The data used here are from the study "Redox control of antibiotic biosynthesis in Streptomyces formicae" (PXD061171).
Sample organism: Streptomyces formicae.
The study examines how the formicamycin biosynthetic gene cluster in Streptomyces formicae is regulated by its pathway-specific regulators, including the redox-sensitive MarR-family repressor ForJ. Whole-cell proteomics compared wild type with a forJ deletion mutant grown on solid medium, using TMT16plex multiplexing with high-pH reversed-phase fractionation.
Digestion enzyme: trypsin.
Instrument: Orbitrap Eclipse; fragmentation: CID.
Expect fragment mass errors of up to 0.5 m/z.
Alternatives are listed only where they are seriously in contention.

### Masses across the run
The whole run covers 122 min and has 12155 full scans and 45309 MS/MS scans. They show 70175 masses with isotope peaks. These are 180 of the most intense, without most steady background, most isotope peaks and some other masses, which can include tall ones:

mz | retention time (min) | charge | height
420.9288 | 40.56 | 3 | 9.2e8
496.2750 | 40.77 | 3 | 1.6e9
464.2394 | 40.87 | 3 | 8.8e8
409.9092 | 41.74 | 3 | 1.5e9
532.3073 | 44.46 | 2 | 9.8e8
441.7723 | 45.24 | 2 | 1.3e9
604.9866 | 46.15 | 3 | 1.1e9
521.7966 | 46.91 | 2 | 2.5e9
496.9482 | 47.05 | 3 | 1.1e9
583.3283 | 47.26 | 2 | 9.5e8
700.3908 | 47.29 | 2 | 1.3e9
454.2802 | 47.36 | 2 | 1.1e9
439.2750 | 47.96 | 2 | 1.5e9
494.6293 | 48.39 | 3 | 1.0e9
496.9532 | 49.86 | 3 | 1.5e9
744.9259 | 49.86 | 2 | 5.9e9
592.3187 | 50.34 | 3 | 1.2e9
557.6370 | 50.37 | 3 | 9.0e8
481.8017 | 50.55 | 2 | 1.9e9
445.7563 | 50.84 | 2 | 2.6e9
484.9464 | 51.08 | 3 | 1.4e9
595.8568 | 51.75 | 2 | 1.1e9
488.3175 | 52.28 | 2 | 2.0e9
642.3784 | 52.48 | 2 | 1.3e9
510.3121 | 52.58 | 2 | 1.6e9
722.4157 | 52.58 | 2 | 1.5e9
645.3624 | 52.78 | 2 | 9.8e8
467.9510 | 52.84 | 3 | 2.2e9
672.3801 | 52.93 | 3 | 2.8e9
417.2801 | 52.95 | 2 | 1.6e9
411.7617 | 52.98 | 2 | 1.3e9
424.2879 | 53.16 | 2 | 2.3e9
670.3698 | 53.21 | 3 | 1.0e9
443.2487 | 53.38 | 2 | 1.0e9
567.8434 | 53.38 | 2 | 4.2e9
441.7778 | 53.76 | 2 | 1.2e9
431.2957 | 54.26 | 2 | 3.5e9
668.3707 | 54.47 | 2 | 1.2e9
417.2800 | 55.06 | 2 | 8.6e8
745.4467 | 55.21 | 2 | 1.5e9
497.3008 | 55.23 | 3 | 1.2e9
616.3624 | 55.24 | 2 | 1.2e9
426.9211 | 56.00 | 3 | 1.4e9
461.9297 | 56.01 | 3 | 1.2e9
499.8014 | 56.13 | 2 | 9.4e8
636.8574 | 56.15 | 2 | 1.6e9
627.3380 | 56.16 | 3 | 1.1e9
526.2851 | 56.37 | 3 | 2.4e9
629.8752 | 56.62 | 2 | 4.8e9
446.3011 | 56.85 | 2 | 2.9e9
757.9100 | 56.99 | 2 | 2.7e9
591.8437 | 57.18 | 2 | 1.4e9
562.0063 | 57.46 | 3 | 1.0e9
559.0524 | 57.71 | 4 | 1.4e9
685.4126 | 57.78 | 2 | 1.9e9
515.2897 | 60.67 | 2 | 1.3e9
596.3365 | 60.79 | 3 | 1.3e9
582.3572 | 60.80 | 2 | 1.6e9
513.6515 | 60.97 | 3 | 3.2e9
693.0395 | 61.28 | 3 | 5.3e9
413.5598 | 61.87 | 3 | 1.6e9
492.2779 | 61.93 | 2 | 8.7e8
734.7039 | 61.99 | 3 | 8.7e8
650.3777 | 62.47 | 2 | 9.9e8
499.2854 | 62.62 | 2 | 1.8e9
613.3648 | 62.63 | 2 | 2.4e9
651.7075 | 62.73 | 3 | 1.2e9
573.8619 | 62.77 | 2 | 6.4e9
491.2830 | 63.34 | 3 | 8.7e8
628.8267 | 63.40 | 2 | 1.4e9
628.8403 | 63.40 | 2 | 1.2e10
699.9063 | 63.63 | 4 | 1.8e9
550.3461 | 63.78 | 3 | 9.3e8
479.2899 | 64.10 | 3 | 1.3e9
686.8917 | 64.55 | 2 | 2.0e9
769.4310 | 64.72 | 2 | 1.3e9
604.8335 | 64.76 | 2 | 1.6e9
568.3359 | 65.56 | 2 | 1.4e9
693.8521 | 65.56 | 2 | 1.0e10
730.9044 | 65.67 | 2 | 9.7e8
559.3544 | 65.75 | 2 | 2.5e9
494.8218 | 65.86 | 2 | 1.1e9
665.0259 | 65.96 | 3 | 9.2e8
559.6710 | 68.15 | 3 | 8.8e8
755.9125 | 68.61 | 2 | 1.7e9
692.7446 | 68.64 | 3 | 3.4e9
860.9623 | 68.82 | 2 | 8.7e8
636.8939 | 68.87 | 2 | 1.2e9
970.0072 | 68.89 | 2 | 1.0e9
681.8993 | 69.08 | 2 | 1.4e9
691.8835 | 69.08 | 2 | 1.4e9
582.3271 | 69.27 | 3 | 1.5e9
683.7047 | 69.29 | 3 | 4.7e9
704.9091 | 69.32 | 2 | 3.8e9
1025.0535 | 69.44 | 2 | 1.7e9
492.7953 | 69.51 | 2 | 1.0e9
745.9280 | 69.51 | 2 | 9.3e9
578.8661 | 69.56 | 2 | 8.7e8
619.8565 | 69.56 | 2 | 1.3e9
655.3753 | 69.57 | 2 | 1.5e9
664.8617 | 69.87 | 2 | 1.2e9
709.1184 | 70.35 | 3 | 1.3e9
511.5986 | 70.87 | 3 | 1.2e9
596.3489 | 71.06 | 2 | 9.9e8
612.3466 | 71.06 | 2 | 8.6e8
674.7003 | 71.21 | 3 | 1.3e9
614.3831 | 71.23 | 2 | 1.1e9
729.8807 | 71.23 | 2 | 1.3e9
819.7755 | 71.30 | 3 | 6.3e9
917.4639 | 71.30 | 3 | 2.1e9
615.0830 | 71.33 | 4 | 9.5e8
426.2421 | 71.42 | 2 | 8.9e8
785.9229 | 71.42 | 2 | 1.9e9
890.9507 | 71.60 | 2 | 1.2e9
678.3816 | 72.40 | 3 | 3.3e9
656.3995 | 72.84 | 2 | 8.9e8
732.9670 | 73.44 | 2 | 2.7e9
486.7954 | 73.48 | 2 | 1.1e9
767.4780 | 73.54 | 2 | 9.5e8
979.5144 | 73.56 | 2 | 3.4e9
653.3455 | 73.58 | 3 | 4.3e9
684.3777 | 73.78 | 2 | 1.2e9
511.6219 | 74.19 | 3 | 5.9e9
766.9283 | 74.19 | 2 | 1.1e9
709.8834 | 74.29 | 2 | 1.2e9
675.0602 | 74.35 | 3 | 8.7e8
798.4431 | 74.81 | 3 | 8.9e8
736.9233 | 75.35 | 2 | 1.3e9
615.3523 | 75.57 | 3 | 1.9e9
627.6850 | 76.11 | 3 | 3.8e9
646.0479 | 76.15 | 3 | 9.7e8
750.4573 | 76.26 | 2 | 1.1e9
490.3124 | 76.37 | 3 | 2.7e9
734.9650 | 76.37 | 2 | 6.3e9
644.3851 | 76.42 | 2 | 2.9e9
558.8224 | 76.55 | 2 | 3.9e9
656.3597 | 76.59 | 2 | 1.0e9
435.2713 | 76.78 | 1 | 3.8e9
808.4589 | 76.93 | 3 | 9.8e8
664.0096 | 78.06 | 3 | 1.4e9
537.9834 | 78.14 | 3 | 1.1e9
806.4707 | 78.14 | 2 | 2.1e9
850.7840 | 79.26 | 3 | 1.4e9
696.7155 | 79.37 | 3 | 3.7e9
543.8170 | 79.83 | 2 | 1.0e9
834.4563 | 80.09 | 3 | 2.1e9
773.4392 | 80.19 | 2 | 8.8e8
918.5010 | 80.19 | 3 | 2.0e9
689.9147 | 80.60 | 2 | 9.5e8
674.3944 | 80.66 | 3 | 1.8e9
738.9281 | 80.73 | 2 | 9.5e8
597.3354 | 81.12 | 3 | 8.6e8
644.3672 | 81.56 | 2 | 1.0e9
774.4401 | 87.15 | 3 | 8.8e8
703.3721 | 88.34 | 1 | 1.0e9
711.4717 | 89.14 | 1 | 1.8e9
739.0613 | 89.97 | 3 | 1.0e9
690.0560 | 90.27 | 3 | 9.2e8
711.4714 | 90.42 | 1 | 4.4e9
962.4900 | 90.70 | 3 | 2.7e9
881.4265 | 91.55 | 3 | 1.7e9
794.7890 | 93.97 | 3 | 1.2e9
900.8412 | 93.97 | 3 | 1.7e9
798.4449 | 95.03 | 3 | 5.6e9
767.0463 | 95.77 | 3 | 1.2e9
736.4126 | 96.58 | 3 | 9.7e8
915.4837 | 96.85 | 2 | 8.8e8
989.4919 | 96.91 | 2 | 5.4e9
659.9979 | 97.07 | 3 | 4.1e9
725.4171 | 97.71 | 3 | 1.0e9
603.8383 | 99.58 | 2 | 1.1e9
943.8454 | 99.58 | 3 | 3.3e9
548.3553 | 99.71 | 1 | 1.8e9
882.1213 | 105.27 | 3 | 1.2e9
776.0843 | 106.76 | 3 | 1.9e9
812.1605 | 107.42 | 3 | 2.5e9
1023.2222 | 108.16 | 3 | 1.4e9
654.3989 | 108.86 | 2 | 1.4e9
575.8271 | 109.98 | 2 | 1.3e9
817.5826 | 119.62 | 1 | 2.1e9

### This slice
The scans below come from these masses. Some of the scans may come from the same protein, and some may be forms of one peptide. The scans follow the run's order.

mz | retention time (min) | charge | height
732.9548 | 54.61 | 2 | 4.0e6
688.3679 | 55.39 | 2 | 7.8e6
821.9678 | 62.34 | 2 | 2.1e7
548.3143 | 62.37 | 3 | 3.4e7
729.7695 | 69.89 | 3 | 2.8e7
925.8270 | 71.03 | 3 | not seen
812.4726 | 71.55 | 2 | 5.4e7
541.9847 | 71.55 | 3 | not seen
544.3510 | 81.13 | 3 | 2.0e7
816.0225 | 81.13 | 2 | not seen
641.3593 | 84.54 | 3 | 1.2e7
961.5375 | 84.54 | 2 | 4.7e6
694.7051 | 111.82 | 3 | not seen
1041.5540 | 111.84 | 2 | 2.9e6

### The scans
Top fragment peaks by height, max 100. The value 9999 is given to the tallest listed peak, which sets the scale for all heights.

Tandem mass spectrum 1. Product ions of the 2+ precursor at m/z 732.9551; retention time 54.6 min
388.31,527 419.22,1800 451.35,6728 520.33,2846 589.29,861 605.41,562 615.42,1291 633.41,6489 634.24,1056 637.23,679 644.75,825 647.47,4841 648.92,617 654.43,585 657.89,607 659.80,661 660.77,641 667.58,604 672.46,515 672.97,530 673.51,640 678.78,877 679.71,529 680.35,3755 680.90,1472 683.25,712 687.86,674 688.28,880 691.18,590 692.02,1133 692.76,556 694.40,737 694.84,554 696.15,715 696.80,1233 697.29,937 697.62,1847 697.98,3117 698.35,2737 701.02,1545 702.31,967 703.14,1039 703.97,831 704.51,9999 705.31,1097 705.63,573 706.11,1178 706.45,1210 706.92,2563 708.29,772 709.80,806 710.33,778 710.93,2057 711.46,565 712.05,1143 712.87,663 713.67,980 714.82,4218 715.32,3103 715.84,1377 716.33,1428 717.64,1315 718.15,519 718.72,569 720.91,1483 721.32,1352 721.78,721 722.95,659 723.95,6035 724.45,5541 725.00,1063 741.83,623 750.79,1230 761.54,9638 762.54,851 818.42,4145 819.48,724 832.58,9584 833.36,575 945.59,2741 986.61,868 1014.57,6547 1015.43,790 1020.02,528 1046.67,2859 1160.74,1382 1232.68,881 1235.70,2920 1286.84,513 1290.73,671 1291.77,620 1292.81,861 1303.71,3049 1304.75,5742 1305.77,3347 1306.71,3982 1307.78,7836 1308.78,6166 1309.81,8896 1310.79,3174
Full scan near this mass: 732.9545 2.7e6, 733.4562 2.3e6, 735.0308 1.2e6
Assigned peaks: y1 (451.35) | b4 (647.47) | y4 or b5 (704.51) | precursor-H2O^2 (723.95) | y5 (761.54) | y5 iso1 (762.54) | y6 (818.42) | y6 iso1 (819.48) | a9 (986.61) | b9 (1014.57) | b9 iso1 (1015.43)
Peptide: (+304.21)-ISAAGGPGVK(+304.21) (85%) / other (15%)
Source protein: Chemotaxis protein (J4032_28320, A0ABY3WT69)

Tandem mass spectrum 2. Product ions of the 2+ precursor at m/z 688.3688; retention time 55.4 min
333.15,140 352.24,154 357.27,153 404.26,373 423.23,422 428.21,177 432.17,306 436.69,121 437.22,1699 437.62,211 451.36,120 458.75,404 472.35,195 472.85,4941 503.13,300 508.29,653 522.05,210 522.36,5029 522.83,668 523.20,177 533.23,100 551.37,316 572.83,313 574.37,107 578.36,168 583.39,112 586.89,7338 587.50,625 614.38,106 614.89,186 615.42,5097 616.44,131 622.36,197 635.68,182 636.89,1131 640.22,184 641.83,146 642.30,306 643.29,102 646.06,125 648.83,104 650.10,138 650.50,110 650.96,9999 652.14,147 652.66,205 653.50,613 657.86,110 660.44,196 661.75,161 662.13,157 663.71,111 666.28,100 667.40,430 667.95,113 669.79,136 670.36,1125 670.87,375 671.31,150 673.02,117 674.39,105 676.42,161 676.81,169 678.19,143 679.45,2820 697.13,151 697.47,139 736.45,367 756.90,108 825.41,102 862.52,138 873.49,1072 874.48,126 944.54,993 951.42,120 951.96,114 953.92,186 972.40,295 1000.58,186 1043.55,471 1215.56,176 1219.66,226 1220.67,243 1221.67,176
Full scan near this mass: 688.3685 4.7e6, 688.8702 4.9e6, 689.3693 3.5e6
Assigned peaks: b1 (404.26) | y5 (432.17) | b5^2 (437.22) | b6^2 (472.85) | y6 (503.13) | b7^2 (522.36) | b2 (551.37) | b8^2 (586.89) | b9^2 (615.42) | b10^2 (650.96) | b3 (679.45) | b4 (736.45) | b5 (873.49) | b5 iso1 (874.48) | b6 (944.54) | y10 (972.40) | b7 (1043.55)
Peptide: (+304.21)-VFQGHAVEGAG (99%)
Source protein: Oligopeptide ABC transporter, periplasmic oligopeptide-binding protein OppA (KY5_5861c, A0A291QGP2)

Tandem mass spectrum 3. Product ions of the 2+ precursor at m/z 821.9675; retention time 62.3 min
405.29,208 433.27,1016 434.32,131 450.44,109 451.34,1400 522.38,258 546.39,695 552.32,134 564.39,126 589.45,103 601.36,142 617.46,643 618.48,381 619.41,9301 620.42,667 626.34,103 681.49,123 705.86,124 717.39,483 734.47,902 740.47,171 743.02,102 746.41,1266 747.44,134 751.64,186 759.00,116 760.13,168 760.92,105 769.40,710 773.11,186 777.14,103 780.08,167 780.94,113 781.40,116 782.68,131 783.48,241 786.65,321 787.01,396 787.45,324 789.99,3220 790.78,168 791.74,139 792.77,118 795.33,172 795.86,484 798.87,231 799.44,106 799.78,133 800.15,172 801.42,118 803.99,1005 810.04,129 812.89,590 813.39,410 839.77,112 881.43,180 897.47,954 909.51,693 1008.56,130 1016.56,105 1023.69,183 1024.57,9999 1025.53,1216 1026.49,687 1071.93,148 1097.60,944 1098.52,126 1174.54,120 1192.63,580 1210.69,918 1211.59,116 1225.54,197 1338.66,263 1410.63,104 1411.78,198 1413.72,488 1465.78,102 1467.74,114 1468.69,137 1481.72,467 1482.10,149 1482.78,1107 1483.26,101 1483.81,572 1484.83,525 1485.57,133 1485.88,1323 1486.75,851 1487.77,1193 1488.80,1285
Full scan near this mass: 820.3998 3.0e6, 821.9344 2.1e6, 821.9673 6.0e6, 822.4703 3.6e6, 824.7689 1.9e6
Assigned peaks: a1 (405.29) | b1 (433.27) | y1 (451.34) | y2 (522.38) | b2 (546.39) | b3 (617.46) | y3 (619.41) | y3 iso1 (620.42) | y4-NH3 (717.39) | y4 (734.47) | b4 (746.41) | b4 iso1 (747.44) | precursor-H2O^2 (812.89) | y5 (897.47) | b5 (909.51) | b6 (1024.57) | b6 iso1 (1025.53) | y7 (1097.60) | y7 iso1 (1098.52) | y8 (1210.69) | y8 iso1 (1211.59)
Peptide: (+304.21)-QLAEYDPAK(+304.21) (99%)
Source protein: Oligopeptide ABC transporter, periplasmic oligopeptide-binding protein OppA (KY5_5861c, A0A291QGP2)

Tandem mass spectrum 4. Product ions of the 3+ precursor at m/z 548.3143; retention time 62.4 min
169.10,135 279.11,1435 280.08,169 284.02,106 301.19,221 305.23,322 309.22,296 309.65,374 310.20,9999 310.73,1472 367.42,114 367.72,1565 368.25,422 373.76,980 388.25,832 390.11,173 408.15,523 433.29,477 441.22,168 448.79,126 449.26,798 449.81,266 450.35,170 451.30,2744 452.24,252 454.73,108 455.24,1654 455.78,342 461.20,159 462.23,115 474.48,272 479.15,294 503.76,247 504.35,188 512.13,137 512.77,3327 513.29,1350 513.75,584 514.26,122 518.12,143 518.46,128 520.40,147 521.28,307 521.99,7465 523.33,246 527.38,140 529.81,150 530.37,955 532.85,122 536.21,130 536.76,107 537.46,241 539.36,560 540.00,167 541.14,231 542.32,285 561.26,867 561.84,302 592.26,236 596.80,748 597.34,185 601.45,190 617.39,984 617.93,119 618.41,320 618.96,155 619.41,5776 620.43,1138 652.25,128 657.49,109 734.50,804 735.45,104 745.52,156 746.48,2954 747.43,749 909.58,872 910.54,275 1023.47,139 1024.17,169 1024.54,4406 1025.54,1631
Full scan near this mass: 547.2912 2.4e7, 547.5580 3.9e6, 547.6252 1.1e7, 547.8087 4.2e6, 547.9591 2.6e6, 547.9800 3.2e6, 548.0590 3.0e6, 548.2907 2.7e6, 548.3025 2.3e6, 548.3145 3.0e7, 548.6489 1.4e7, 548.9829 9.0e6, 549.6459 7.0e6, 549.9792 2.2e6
The same neutral mass as scan 3, in a different charge state and at about the same time. Recurring here: that scan's b3, b4, b5, b6, y1, y3 and y4.
Assigned peaks: y3^2 (310.20) | y4^2 (367.72) | b4^2 (373.76) | y5^2 (449.26) | y1 (451.30) | y1 iso1 (452.24) | b5^2 (455.24) | b6-H2O^2 (503.76) | b6^2 (512.77) | precursor-H2O^3 (542.32) | b7^2 (561.26) | b3 (617.39) | y3 (619.41) | y3 iso1 (620.43) | y4 (734.50) | y4 iso1 (735.45) | b4 (746.48) | b4 iso1 (747.43) | b5 (909.58) | b5 iso1 (910.54) | b6 (1024.54) | b6 iso1 (1025.54)
Peptide: (+304.21)-QLAEYDPAK(+304.21) (99%)
Source protein: Oligopeptide ABC transporter, periplasmic oligopeptide-binding protein OppA (KY5_5861c, A0A291QGP2)

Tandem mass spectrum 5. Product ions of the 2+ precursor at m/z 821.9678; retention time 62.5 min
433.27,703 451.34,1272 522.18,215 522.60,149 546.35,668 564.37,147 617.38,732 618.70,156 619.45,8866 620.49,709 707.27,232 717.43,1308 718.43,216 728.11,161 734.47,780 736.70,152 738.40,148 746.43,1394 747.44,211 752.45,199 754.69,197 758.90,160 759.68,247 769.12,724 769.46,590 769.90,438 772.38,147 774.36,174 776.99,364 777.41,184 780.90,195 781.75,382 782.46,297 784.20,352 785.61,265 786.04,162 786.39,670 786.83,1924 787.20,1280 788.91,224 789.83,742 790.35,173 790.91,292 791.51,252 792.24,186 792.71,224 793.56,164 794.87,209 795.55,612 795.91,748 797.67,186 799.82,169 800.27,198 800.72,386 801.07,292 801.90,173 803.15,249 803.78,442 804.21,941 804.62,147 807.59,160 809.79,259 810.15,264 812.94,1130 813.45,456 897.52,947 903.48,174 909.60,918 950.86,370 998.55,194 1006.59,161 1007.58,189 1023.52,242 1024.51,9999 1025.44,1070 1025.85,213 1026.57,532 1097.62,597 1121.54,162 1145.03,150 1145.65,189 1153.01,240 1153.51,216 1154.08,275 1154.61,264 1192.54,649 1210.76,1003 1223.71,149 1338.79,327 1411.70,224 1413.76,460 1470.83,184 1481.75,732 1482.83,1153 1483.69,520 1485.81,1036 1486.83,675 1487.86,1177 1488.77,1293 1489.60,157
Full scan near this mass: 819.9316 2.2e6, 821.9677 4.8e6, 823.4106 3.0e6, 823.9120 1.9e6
The same neutral mass as scan 4, in a different charge state and at about the same time. Shared peaks include scan 4's b3, b4, b5, b6, y1, y3 and y4.
Assigned peaks: b1 (433.27) | y1 (451.34) | b2 (546.35) | b3 (617.38) | y3 (619.45) | y3 iso1 (620.49) | y4-NH3 (717.43) | y4 (734.47) | b4 (746.43) | b4 iso1 (747.44) | precursor-H2O^2 (812.94) | y5 (897.52) | b5 (909.60) | b6 (1024.51) | b6 iso1 (1025.44) | y7 (1097.62) | b8 (1192.54) | y8 (1210.76)
Peptide: (+304.21)-QLAEYDPAK(+304.21) (99%)
Source protein: Oligopeptide ABC transporter, periplasmic oligopeptide-binding protein OppA (KY5_5861c, A0A291QGP2)

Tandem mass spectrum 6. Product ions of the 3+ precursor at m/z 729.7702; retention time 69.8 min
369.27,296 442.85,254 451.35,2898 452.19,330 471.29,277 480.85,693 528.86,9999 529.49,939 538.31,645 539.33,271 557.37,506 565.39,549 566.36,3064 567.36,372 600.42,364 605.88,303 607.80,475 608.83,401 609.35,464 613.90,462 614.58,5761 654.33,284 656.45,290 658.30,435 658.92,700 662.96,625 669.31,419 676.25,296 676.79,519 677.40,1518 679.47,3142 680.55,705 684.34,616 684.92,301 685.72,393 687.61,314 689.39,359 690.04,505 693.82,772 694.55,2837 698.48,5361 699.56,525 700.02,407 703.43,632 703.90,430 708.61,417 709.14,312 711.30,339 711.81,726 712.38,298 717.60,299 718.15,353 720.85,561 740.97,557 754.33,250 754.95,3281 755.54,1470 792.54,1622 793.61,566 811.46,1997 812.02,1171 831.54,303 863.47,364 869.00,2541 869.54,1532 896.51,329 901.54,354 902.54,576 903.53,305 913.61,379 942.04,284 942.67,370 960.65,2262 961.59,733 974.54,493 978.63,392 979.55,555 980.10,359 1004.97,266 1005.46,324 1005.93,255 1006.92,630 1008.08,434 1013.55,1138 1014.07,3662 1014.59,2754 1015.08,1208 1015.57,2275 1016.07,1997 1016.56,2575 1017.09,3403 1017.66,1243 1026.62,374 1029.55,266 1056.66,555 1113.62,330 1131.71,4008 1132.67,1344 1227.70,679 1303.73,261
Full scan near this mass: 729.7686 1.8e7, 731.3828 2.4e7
Assigned peaks: y1 (451.35) | y1 iso1 (452.19) | y6^2 (480.85) | b4^2 (528.86) | y2 (566.36) | y2 iso1 (567.36) | b6^2 (614.58) | y3 (679.47) | y3 iso1 (680.55) | b8^2 (698.48) | b9^2 (754.95) | y4 (792.54) | y4 iso1 (793.61) | b10^2 (811.46) | b11^2 (869.00) | a3 (913.61) | y6 (960.65) | y6 iso1 (961.59) | b4 (1056.66) | y8 (1131.71) | y8 iso1 (1132.67) | b6 (1227.70) | y10 (1303.73)
Peptide: (+304.21)-K(+304.21)FGDGNPALLDK(+304.21) (99%)
Source protein: Oligopeptide ABC transporter, periplasmic oligopeptide-binding protein OppA (KY5_5861c, A0A291QGP2)

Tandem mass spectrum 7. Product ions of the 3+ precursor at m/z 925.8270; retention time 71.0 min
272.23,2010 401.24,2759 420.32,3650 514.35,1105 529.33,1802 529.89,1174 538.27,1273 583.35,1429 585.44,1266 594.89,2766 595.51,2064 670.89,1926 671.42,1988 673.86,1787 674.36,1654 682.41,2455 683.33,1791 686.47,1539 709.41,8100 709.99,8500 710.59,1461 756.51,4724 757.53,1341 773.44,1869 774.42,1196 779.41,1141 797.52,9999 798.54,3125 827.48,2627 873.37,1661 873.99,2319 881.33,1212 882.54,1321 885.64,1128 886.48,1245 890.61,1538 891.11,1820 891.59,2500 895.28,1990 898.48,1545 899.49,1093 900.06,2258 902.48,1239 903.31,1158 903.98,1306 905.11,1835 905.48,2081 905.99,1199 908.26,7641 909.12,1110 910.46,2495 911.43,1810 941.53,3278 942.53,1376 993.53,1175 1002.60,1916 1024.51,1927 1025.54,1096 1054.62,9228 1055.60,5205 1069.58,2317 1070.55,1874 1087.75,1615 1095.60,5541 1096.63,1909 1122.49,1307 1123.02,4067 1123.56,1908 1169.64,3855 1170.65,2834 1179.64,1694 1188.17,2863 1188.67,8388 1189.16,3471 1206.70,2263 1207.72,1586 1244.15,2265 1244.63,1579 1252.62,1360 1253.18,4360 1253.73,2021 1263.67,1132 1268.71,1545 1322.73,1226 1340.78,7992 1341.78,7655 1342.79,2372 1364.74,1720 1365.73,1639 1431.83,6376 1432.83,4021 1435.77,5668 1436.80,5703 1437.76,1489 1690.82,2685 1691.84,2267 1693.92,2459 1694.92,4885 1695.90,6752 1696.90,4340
Assigned peaks: y2 (272.23) | y3 (401.24) | y4 (514.35) | y5 (585.44) | y14^2 (670.89) | y6 (686.47) | y7 (773.44) | y7 iso1 (774.42) | b6-H2O (873.37) | b16^2 (881.33) | y8 (886.48) | b6 (891.59) | b17^2 (910.46) | y23^2 (1087.75) | b23^2 (1188.17) | b9 (1206.70) | b9 iso1 (1207.72) | b24^2 (1252.62) | b10 (1263.67) | y14 (1340.78) | y14 iso1 (1341.78) | b11 (1364.74) | b11 iso1 (1365.73) | b12 (1435.77) | b12 iso1 (1436.80)
Peptide: (+304.21)-EAPTTSTTLGTAPAGTGALSTAIEPR (99%)
Source protein: Phosphodiesterase (KY5_5653, A0A291QG54)

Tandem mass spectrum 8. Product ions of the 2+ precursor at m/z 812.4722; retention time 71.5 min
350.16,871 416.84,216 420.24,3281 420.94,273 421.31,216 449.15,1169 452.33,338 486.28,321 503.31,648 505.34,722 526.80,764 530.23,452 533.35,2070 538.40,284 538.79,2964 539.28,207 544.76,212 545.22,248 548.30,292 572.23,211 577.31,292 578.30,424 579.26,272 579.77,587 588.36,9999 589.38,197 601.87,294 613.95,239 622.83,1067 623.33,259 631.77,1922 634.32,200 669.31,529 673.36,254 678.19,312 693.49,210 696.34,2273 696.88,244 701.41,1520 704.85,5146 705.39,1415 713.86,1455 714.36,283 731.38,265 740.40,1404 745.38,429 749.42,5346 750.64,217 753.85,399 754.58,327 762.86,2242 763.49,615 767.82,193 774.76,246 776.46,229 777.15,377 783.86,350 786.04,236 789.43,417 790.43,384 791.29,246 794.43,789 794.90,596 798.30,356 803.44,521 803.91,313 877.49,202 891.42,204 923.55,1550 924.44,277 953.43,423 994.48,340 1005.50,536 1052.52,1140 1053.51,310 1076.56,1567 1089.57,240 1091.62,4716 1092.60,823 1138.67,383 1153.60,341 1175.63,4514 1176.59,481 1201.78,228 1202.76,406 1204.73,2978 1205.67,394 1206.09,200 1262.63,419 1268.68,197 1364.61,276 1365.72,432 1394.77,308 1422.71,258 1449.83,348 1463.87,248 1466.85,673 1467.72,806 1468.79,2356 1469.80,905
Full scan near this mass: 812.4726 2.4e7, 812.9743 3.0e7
Assigned peaks: b1 (420.24) | y4 (486.28) | a2 (505.34) | b2 (533.35) | a4 (673.36) | b4 (701.41) | y9 (923.55) | y9 iso1 (924.44) | y10 (994.48) | y11 (1091.62) | y11 iso1 (1092.60) | b9 (1138.67) | y12 (1204.73) | y12 iso1 (1205.67) | b12 (1449.83)
Peptide: (+304.21)-DIPAPGPGEVLVR (99%)
Source protein: 2-deoxy-scyllo-inosamine dehydrogenase (KY5_6806c, A0A291QK23)

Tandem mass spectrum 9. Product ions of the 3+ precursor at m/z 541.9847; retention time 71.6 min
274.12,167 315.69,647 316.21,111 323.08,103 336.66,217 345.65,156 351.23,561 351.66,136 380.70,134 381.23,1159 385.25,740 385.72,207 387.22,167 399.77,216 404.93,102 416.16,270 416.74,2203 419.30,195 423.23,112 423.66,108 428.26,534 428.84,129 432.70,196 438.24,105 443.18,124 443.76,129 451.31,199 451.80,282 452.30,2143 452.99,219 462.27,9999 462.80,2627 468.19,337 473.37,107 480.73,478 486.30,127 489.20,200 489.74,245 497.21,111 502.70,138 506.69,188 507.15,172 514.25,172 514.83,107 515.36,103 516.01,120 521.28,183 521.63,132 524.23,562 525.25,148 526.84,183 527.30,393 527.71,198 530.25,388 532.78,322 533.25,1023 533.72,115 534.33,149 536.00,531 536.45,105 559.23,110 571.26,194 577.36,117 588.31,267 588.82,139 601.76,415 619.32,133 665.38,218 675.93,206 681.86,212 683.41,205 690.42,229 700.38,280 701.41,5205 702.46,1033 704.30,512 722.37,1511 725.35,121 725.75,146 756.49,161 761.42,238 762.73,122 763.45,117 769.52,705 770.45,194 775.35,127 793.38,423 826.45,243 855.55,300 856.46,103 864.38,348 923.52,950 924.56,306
Same neutral mass as scan 8, at another charge and at about the same time. The peaks in common include that scan's b2, b4 and y9.
Assigned peaks: y6^2 (336.66) | y7^2 (385.25) | b6^2 (428.26) | y9^2 (462.27) | b2 (533.25) | b11^2 (675.93) | b4-H2O (683.41) | b4 (701.41) | b4 iso1 (702.46) | y7 (769.52) | y7 iso1 (770.45) | y8 (826.45) | b6 (855.55) | b6 iso1 (856.46) | y9 (923.52) | y9 iso1 (924.56)
Peptide: (+304.21)-DIPAPGPGEVLVR (99%)
Source protein: 2-deoxy-scyllo-inosamine dehydrogenase (KY5_6806c, A0A291QK23)

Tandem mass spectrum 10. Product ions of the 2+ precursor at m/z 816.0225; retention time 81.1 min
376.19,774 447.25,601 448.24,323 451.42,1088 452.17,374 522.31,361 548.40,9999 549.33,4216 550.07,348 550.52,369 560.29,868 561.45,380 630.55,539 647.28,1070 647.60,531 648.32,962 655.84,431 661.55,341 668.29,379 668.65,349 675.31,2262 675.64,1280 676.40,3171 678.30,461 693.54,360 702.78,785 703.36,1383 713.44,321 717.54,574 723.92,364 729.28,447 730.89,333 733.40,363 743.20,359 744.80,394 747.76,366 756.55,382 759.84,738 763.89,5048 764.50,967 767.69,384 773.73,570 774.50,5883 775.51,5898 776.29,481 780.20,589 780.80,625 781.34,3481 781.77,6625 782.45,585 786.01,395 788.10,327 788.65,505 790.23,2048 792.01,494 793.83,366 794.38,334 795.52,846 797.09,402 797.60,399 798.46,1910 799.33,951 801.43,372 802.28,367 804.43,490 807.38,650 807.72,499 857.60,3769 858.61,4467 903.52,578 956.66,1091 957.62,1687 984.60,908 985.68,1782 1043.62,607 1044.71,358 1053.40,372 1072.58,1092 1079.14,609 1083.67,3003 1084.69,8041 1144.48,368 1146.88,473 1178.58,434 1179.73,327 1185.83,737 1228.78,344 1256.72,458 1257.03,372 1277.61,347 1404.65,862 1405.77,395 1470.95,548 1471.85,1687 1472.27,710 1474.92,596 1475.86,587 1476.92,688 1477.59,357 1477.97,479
Assigned peaks: b1 (376.19) | b2 (447.25) | y1 (451.42) | y2 (548.40) | y2 iso1 (549.33) | b3 (560.29) | b3 iso1 (561.45) | y3 or a4 (647.28) | b4 (675.31) | b5-H2O (756.55) | b5 (774.50) | y5 (857.60) | y6 (956.66) | b7 (984.60) | b8 (1083.67)
Peptide: (+304.21)-AALDVPIVPK(+304.21) (99%)
Source protein: Oligopeptide ABC transporter, periplasmic oligopeptide-binding protein OppA (KY5_5861c, A0A291QGP2)

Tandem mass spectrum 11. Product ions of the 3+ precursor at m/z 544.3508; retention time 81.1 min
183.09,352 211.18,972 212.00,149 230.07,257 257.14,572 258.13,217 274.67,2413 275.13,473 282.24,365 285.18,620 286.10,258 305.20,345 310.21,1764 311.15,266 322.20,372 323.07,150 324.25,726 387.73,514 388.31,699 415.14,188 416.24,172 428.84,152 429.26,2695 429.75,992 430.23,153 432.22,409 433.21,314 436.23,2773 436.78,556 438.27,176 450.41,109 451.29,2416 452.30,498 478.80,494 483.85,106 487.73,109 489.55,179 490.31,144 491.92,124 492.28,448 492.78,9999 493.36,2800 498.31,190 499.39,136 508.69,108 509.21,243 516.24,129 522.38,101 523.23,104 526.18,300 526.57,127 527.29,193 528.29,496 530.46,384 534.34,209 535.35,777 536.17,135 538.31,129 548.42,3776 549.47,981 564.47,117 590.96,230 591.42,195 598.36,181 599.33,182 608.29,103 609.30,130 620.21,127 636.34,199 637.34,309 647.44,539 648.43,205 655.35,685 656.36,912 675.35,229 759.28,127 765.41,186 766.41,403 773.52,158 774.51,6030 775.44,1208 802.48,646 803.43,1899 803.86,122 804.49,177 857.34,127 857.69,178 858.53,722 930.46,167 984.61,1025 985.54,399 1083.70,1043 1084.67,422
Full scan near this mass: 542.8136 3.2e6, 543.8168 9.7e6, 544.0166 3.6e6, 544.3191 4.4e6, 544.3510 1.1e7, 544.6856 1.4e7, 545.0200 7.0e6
The same neutral mass as scan 10, at another charge and at about the same time. Shared peaks include scan 10's b4, b5, b7, b8, y1 and y2.
Assigned peaks: y2^2 (274.67) | y3^2 (324.25) | b5^2 (387.73) | y5^2 (429.75) | b6^2 (436.23) | y1 (451.29) | y1 iso1 (452.30) | y6^2 (478.80) | b7^2 (492.78) | y2-H2O (530.46) | y2 (548.42) | y2 iso1 (549.47) | b9^2 (590.96) | y3 (647.44) | y3 iso1 (648.43) | b4 (675.35) | b5 (774.51) | b5 iso1 (775.44) | b7 (984.61) | b7 iso1 (985.54) | b8 (1083.70) | b8 iso1 (1084.67)
Peptide: (+304.21)-AALDVPIVPK(+304.21) (99%)
Source protein: Oligopeptide ABC transporter, periplasmic oligopeptide-binding protein OppA (KY5_5861c, A0A291QGP2)

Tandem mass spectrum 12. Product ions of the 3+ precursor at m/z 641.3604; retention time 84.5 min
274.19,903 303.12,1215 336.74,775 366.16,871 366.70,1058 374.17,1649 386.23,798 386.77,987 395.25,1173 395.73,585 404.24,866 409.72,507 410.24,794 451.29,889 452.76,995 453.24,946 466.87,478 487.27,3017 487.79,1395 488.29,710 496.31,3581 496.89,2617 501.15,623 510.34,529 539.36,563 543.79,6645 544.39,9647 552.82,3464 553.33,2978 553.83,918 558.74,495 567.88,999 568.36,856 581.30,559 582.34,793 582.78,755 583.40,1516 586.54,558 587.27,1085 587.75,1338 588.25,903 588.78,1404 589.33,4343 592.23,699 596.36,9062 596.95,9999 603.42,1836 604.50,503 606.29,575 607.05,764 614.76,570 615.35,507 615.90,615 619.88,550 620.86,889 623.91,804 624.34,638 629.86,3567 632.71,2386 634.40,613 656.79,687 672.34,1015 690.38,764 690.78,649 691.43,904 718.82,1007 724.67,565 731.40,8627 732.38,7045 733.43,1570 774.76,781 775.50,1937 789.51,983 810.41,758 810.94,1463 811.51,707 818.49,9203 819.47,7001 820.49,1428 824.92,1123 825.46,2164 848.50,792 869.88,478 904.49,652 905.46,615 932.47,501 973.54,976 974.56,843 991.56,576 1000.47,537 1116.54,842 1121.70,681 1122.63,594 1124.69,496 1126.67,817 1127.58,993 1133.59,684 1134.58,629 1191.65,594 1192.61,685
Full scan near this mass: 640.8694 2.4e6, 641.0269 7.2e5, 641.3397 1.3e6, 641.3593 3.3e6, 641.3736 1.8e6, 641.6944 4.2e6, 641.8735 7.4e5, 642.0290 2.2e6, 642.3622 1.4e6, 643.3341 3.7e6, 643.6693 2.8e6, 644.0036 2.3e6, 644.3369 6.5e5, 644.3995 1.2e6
Assigned peaks: y2 (303.12) | y6^2 (366.16) | y3 (374.17) | b1 (404.24) | y7^2 (409.72) | y4 (487.27) | b7^2 (496.31) | b8-H2O^2 (543.79) | b8^2 (552.82) | b9-H2O^2 (587.27) | b9^2 (596.36) | b3 (603.42) | b3 iso1 (604.50) | y5 (634.40) | b4-H2O (672.34) | b4 (690.38) | y6 (731.40) | b5 (789.51) | b13^2 (810.94) | y7 (818.49) | b6 (904.49) | b7-H2O (973.54) | b7 (991.56) | y10-NH3 (1116.54) | y10 (1133.59) | b9 (1191.65)
Peptide: (+304.21)-VAQSVDSLSPFLAQR (99%)
Source protein: Oligopeptide ABC transporter, periplasmic oligopeptide-binding protein OppA (KY5_5861c, A0A291QGP2)

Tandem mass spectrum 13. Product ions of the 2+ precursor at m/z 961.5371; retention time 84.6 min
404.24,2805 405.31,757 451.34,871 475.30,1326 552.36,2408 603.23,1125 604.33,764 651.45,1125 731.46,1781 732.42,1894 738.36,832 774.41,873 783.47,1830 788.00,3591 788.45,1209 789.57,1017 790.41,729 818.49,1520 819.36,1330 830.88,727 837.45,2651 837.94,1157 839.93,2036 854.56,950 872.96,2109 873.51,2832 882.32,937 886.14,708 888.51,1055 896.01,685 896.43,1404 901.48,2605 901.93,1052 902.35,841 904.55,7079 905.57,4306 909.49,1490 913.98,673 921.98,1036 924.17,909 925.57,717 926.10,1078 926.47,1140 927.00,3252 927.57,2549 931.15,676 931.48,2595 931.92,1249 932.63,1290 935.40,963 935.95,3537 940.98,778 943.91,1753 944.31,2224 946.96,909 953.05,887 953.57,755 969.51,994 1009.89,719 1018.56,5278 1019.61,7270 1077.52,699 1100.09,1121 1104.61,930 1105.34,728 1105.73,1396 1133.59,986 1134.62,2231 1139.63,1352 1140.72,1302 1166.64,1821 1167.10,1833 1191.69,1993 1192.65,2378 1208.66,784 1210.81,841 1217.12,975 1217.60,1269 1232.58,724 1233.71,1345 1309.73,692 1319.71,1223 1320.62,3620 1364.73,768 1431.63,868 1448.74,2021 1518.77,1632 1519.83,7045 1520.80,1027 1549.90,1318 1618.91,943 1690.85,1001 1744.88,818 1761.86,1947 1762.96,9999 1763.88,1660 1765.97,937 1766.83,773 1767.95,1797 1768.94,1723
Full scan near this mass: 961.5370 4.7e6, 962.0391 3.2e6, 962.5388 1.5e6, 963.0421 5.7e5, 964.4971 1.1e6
Same neutral mass as scan 12, at another charge and at about the same time. Shared peaks include that scan's b1, b3, b6, b9, y6, y7 and y10.
Assigned peaks: b1 (404.24) | b1 iso1 (405.31) | b2 (475.30) | b3 (603.23) | y6 (731.46) | y7 (818.49) | b6 (904.55) | b6 iso1 (905.57) | y8 (931.48) | y9 (1018.56) | b8 (1104.61) | y10 (1133.59) | b9 (1191.69) | y11 (1232.58) | y12 (1319.71) | y14 (1518.77)
Peptide: (+304.21)-VAQSVDSLSPFLAQR (99%)
Source protein: Oligopeptide ABC transporter, periplasmic oligopeptide-binding protein OppA (KY5_5861c, A0A291QGP2)

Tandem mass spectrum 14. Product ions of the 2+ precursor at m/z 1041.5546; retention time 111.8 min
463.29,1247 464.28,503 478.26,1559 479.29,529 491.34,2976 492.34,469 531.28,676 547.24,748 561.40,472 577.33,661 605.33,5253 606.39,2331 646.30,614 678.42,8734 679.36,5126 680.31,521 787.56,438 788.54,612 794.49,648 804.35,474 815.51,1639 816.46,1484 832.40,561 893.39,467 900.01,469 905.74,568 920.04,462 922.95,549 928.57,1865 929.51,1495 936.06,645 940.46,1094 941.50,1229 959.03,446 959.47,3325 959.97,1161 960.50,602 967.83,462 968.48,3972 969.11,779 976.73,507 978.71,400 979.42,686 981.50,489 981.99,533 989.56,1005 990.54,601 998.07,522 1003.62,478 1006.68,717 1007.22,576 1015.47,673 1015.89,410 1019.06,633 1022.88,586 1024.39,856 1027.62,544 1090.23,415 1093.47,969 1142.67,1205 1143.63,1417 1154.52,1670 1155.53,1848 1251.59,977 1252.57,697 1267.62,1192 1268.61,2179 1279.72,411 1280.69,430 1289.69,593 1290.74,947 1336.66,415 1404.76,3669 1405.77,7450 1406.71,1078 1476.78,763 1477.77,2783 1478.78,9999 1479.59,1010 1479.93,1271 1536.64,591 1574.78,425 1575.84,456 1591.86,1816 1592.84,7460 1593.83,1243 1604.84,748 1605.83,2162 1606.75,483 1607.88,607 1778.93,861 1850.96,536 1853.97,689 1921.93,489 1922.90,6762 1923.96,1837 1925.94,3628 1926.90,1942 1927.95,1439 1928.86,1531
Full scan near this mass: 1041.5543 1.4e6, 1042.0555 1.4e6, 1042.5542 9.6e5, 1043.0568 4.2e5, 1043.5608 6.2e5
Assigned peaks: a1 (463.29) | y4 (478.26) | y4 iso1 (479.29) | b1 (491.34) | b1 iso1 (492.34) | a2 (577.33) | b2 (605.33) | b2 iso1 (606.39) | y6 (678.42) | b4 (815.51) | b5 (928.57) | y8 (940.46) | b14^2 (959.47) | b7 (1142.67) | y10 (1154.52) | y11 (1267.62) | b8 (1289.69) | b9 (1404.76) | y13 (1477.77) | y14-NH3 (1574.78) | y14-NH3 iso1 (1575.84) | y14 (1591.86) | b11 (1604.84)
Peptide: (+304.21)-WNPILDVFDAEGVRF (99%)
Source protein: Sugar phosphate isomerase/epimerase (J4032_13740, A0ABY3WPM4)

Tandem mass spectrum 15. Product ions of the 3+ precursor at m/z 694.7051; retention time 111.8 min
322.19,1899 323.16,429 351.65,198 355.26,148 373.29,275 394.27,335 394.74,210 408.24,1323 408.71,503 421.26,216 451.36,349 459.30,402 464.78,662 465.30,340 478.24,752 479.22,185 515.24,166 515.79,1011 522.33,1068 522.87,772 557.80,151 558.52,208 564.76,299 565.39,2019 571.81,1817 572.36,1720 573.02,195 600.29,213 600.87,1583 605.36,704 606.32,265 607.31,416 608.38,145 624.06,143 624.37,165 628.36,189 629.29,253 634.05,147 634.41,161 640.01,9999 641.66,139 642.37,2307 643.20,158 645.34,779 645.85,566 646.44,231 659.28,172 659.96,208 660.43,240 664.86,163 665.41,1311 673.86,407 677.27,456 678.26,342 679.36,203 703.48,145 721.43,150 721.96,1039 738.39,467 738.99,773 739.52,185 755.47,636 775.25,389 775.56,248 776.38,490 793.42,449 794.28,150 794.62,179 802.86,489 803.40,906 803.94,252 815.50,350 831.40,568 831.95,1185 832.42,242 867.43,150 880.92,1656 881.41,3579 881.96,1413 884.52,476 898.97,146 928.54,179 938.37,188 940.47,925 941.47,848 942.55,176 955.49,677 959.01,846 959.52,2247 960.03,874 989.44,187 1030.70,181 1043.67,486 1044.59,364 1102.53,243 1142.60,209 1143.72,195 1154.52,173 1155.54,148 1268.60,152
The same neutral mass as scan 14, in a different charge state and at about the same time. The peaks in common include that scan's b2, b4, b7, b14^2, y4 and y8.
Assigned peaks: y2 (322.19) | b4^2 (408.24) | y3 (421.26) | y4 (478.24) | y4 iso1 (479.22) | b6^2 (522.33) | b7^2 (571.81) | b2 (605.36) | b2 iso1 (606.32) | y5 (607.31) | y5 iso1 (608.38) | b14^3 (640.01) | b8^2 (645.34) | y6-H2O (660.43) | b10^2 (738.39) | y7 (793.42) | y7 iso1 (794.28) | b11^2 (803.40) | b4 (815.50) | b12^2 (831.40) | b13^2 (881.41) | y8 (940.47) | b14^2 (959.01) | b6 (1043.67) | b6 iso1 (1044.59) | b7 (1142.60)
Peptide: (+304.21)-WNPILDVFDAEGVRF (90%)
Source protein: Sugar phosphate isomerase/epimerase (J4032_13740, A0ABY3WPM4)

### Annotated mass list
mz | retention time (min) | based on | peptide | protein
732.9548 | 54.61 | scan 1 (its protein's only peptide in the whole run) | (+304.21)-ISAAGGPGVK(+304.21) | Chemotaxis protein (A0ABY3WT69) (rests on one peptide)
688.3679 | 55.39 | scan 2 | (+304.21)-VFQGHAVEGAG | Oligopeptide ABC transporter, periplasmic oligopeptide-binding protein OppA (A0A291QGP2)
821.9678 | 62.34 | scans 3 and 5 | (+304.21)-QLAEYDPAK(+304.21) | Oligopeptide ABC transporter, periplasmic oligopeptide-binding protein OppA (A0A291QGP2)
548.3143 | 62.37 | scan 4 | (+304.21)-QLAEYDPAK(+304.21) | Oligopeptide ABC transporter, periplasmic oligopeptide-binding protein OppA (A0A291QGP2)
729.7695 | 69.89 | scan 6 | (+304.21)-K(+304.21)FGDGNPALLDK(+304.21) | Oligopeptide ABC transporter, periplasmic oligopeptide-binding protein OppA (A0A291QGP2)
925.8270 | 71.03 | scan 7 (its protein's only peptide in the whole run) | (+304.21)-EAPTTSTTLGTAPAGTGALSTAIEPR | Phosphodiesterase (A0A291QG54) (rests on one peptide)
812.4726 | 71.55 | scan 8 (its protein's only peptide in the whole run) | (+304.21)-DIPAPGPGEVLVR | 2-deoxy-scyllo-inosamine dehydrogenase (A0A291QK23) (rests on one peptide)
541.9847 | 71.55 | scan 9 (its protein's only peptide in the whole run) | (+304.21)-DIPAPGPGEVLVR | 2-deoxy-scyllo-inosamine dehydrogenase (A0A291QK23) (rests on one peptide)
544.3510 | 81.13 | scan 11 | (+304.21)-AALDVPIVPK(+304.21) | Oligopeptide ABC transporter, periplasmic oligopeptide-binding protein OppA (A0A291QGP2)
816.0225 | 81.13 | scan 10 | (+304.21)-AALDVPIVPK(+304.21) | Oligopeptide ABC transporter, periplasmic oligopeptide-binding protein OppA (A0A291QGP2)
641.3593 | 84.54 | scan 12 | (+304.21)-VAQSVDSLSPFLAQR | Oligopeptide ABC transporter, periplasmic oligopeptide-binding protein OppA (A0A291QGP2)
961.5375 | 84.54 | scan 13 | (+304.21)-VAQSVDSLSPFLAQR | Oligopeptide ABC transporter, periplasmic oligopeptide-binding protein OppA (A0A291QGP2)
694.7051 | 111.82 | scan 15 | (+304.21)-WNPILDVFDAEGVRF | Sugar phosphate isomerase/epimerase (A0ABY3WPM4)
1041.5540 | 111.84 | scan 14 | (+304.21)-WNPILDVFDAEGVRF | Sugar phosphate isomerase/epimerase (A0ABY3WPM4)

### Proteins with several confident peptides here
- Scans 2, 3, 4, 5, 6, 10, 11, 12 and 13: 5 peptides of Oligopeptide ABC transporter, periplasmic oligopeptide-binding protein OppA (KY5_5861c, A0A291QGP2). These scans cover residues 68-82, 191-200, 323-334, 353-363 and 513-521 of its 628 residues.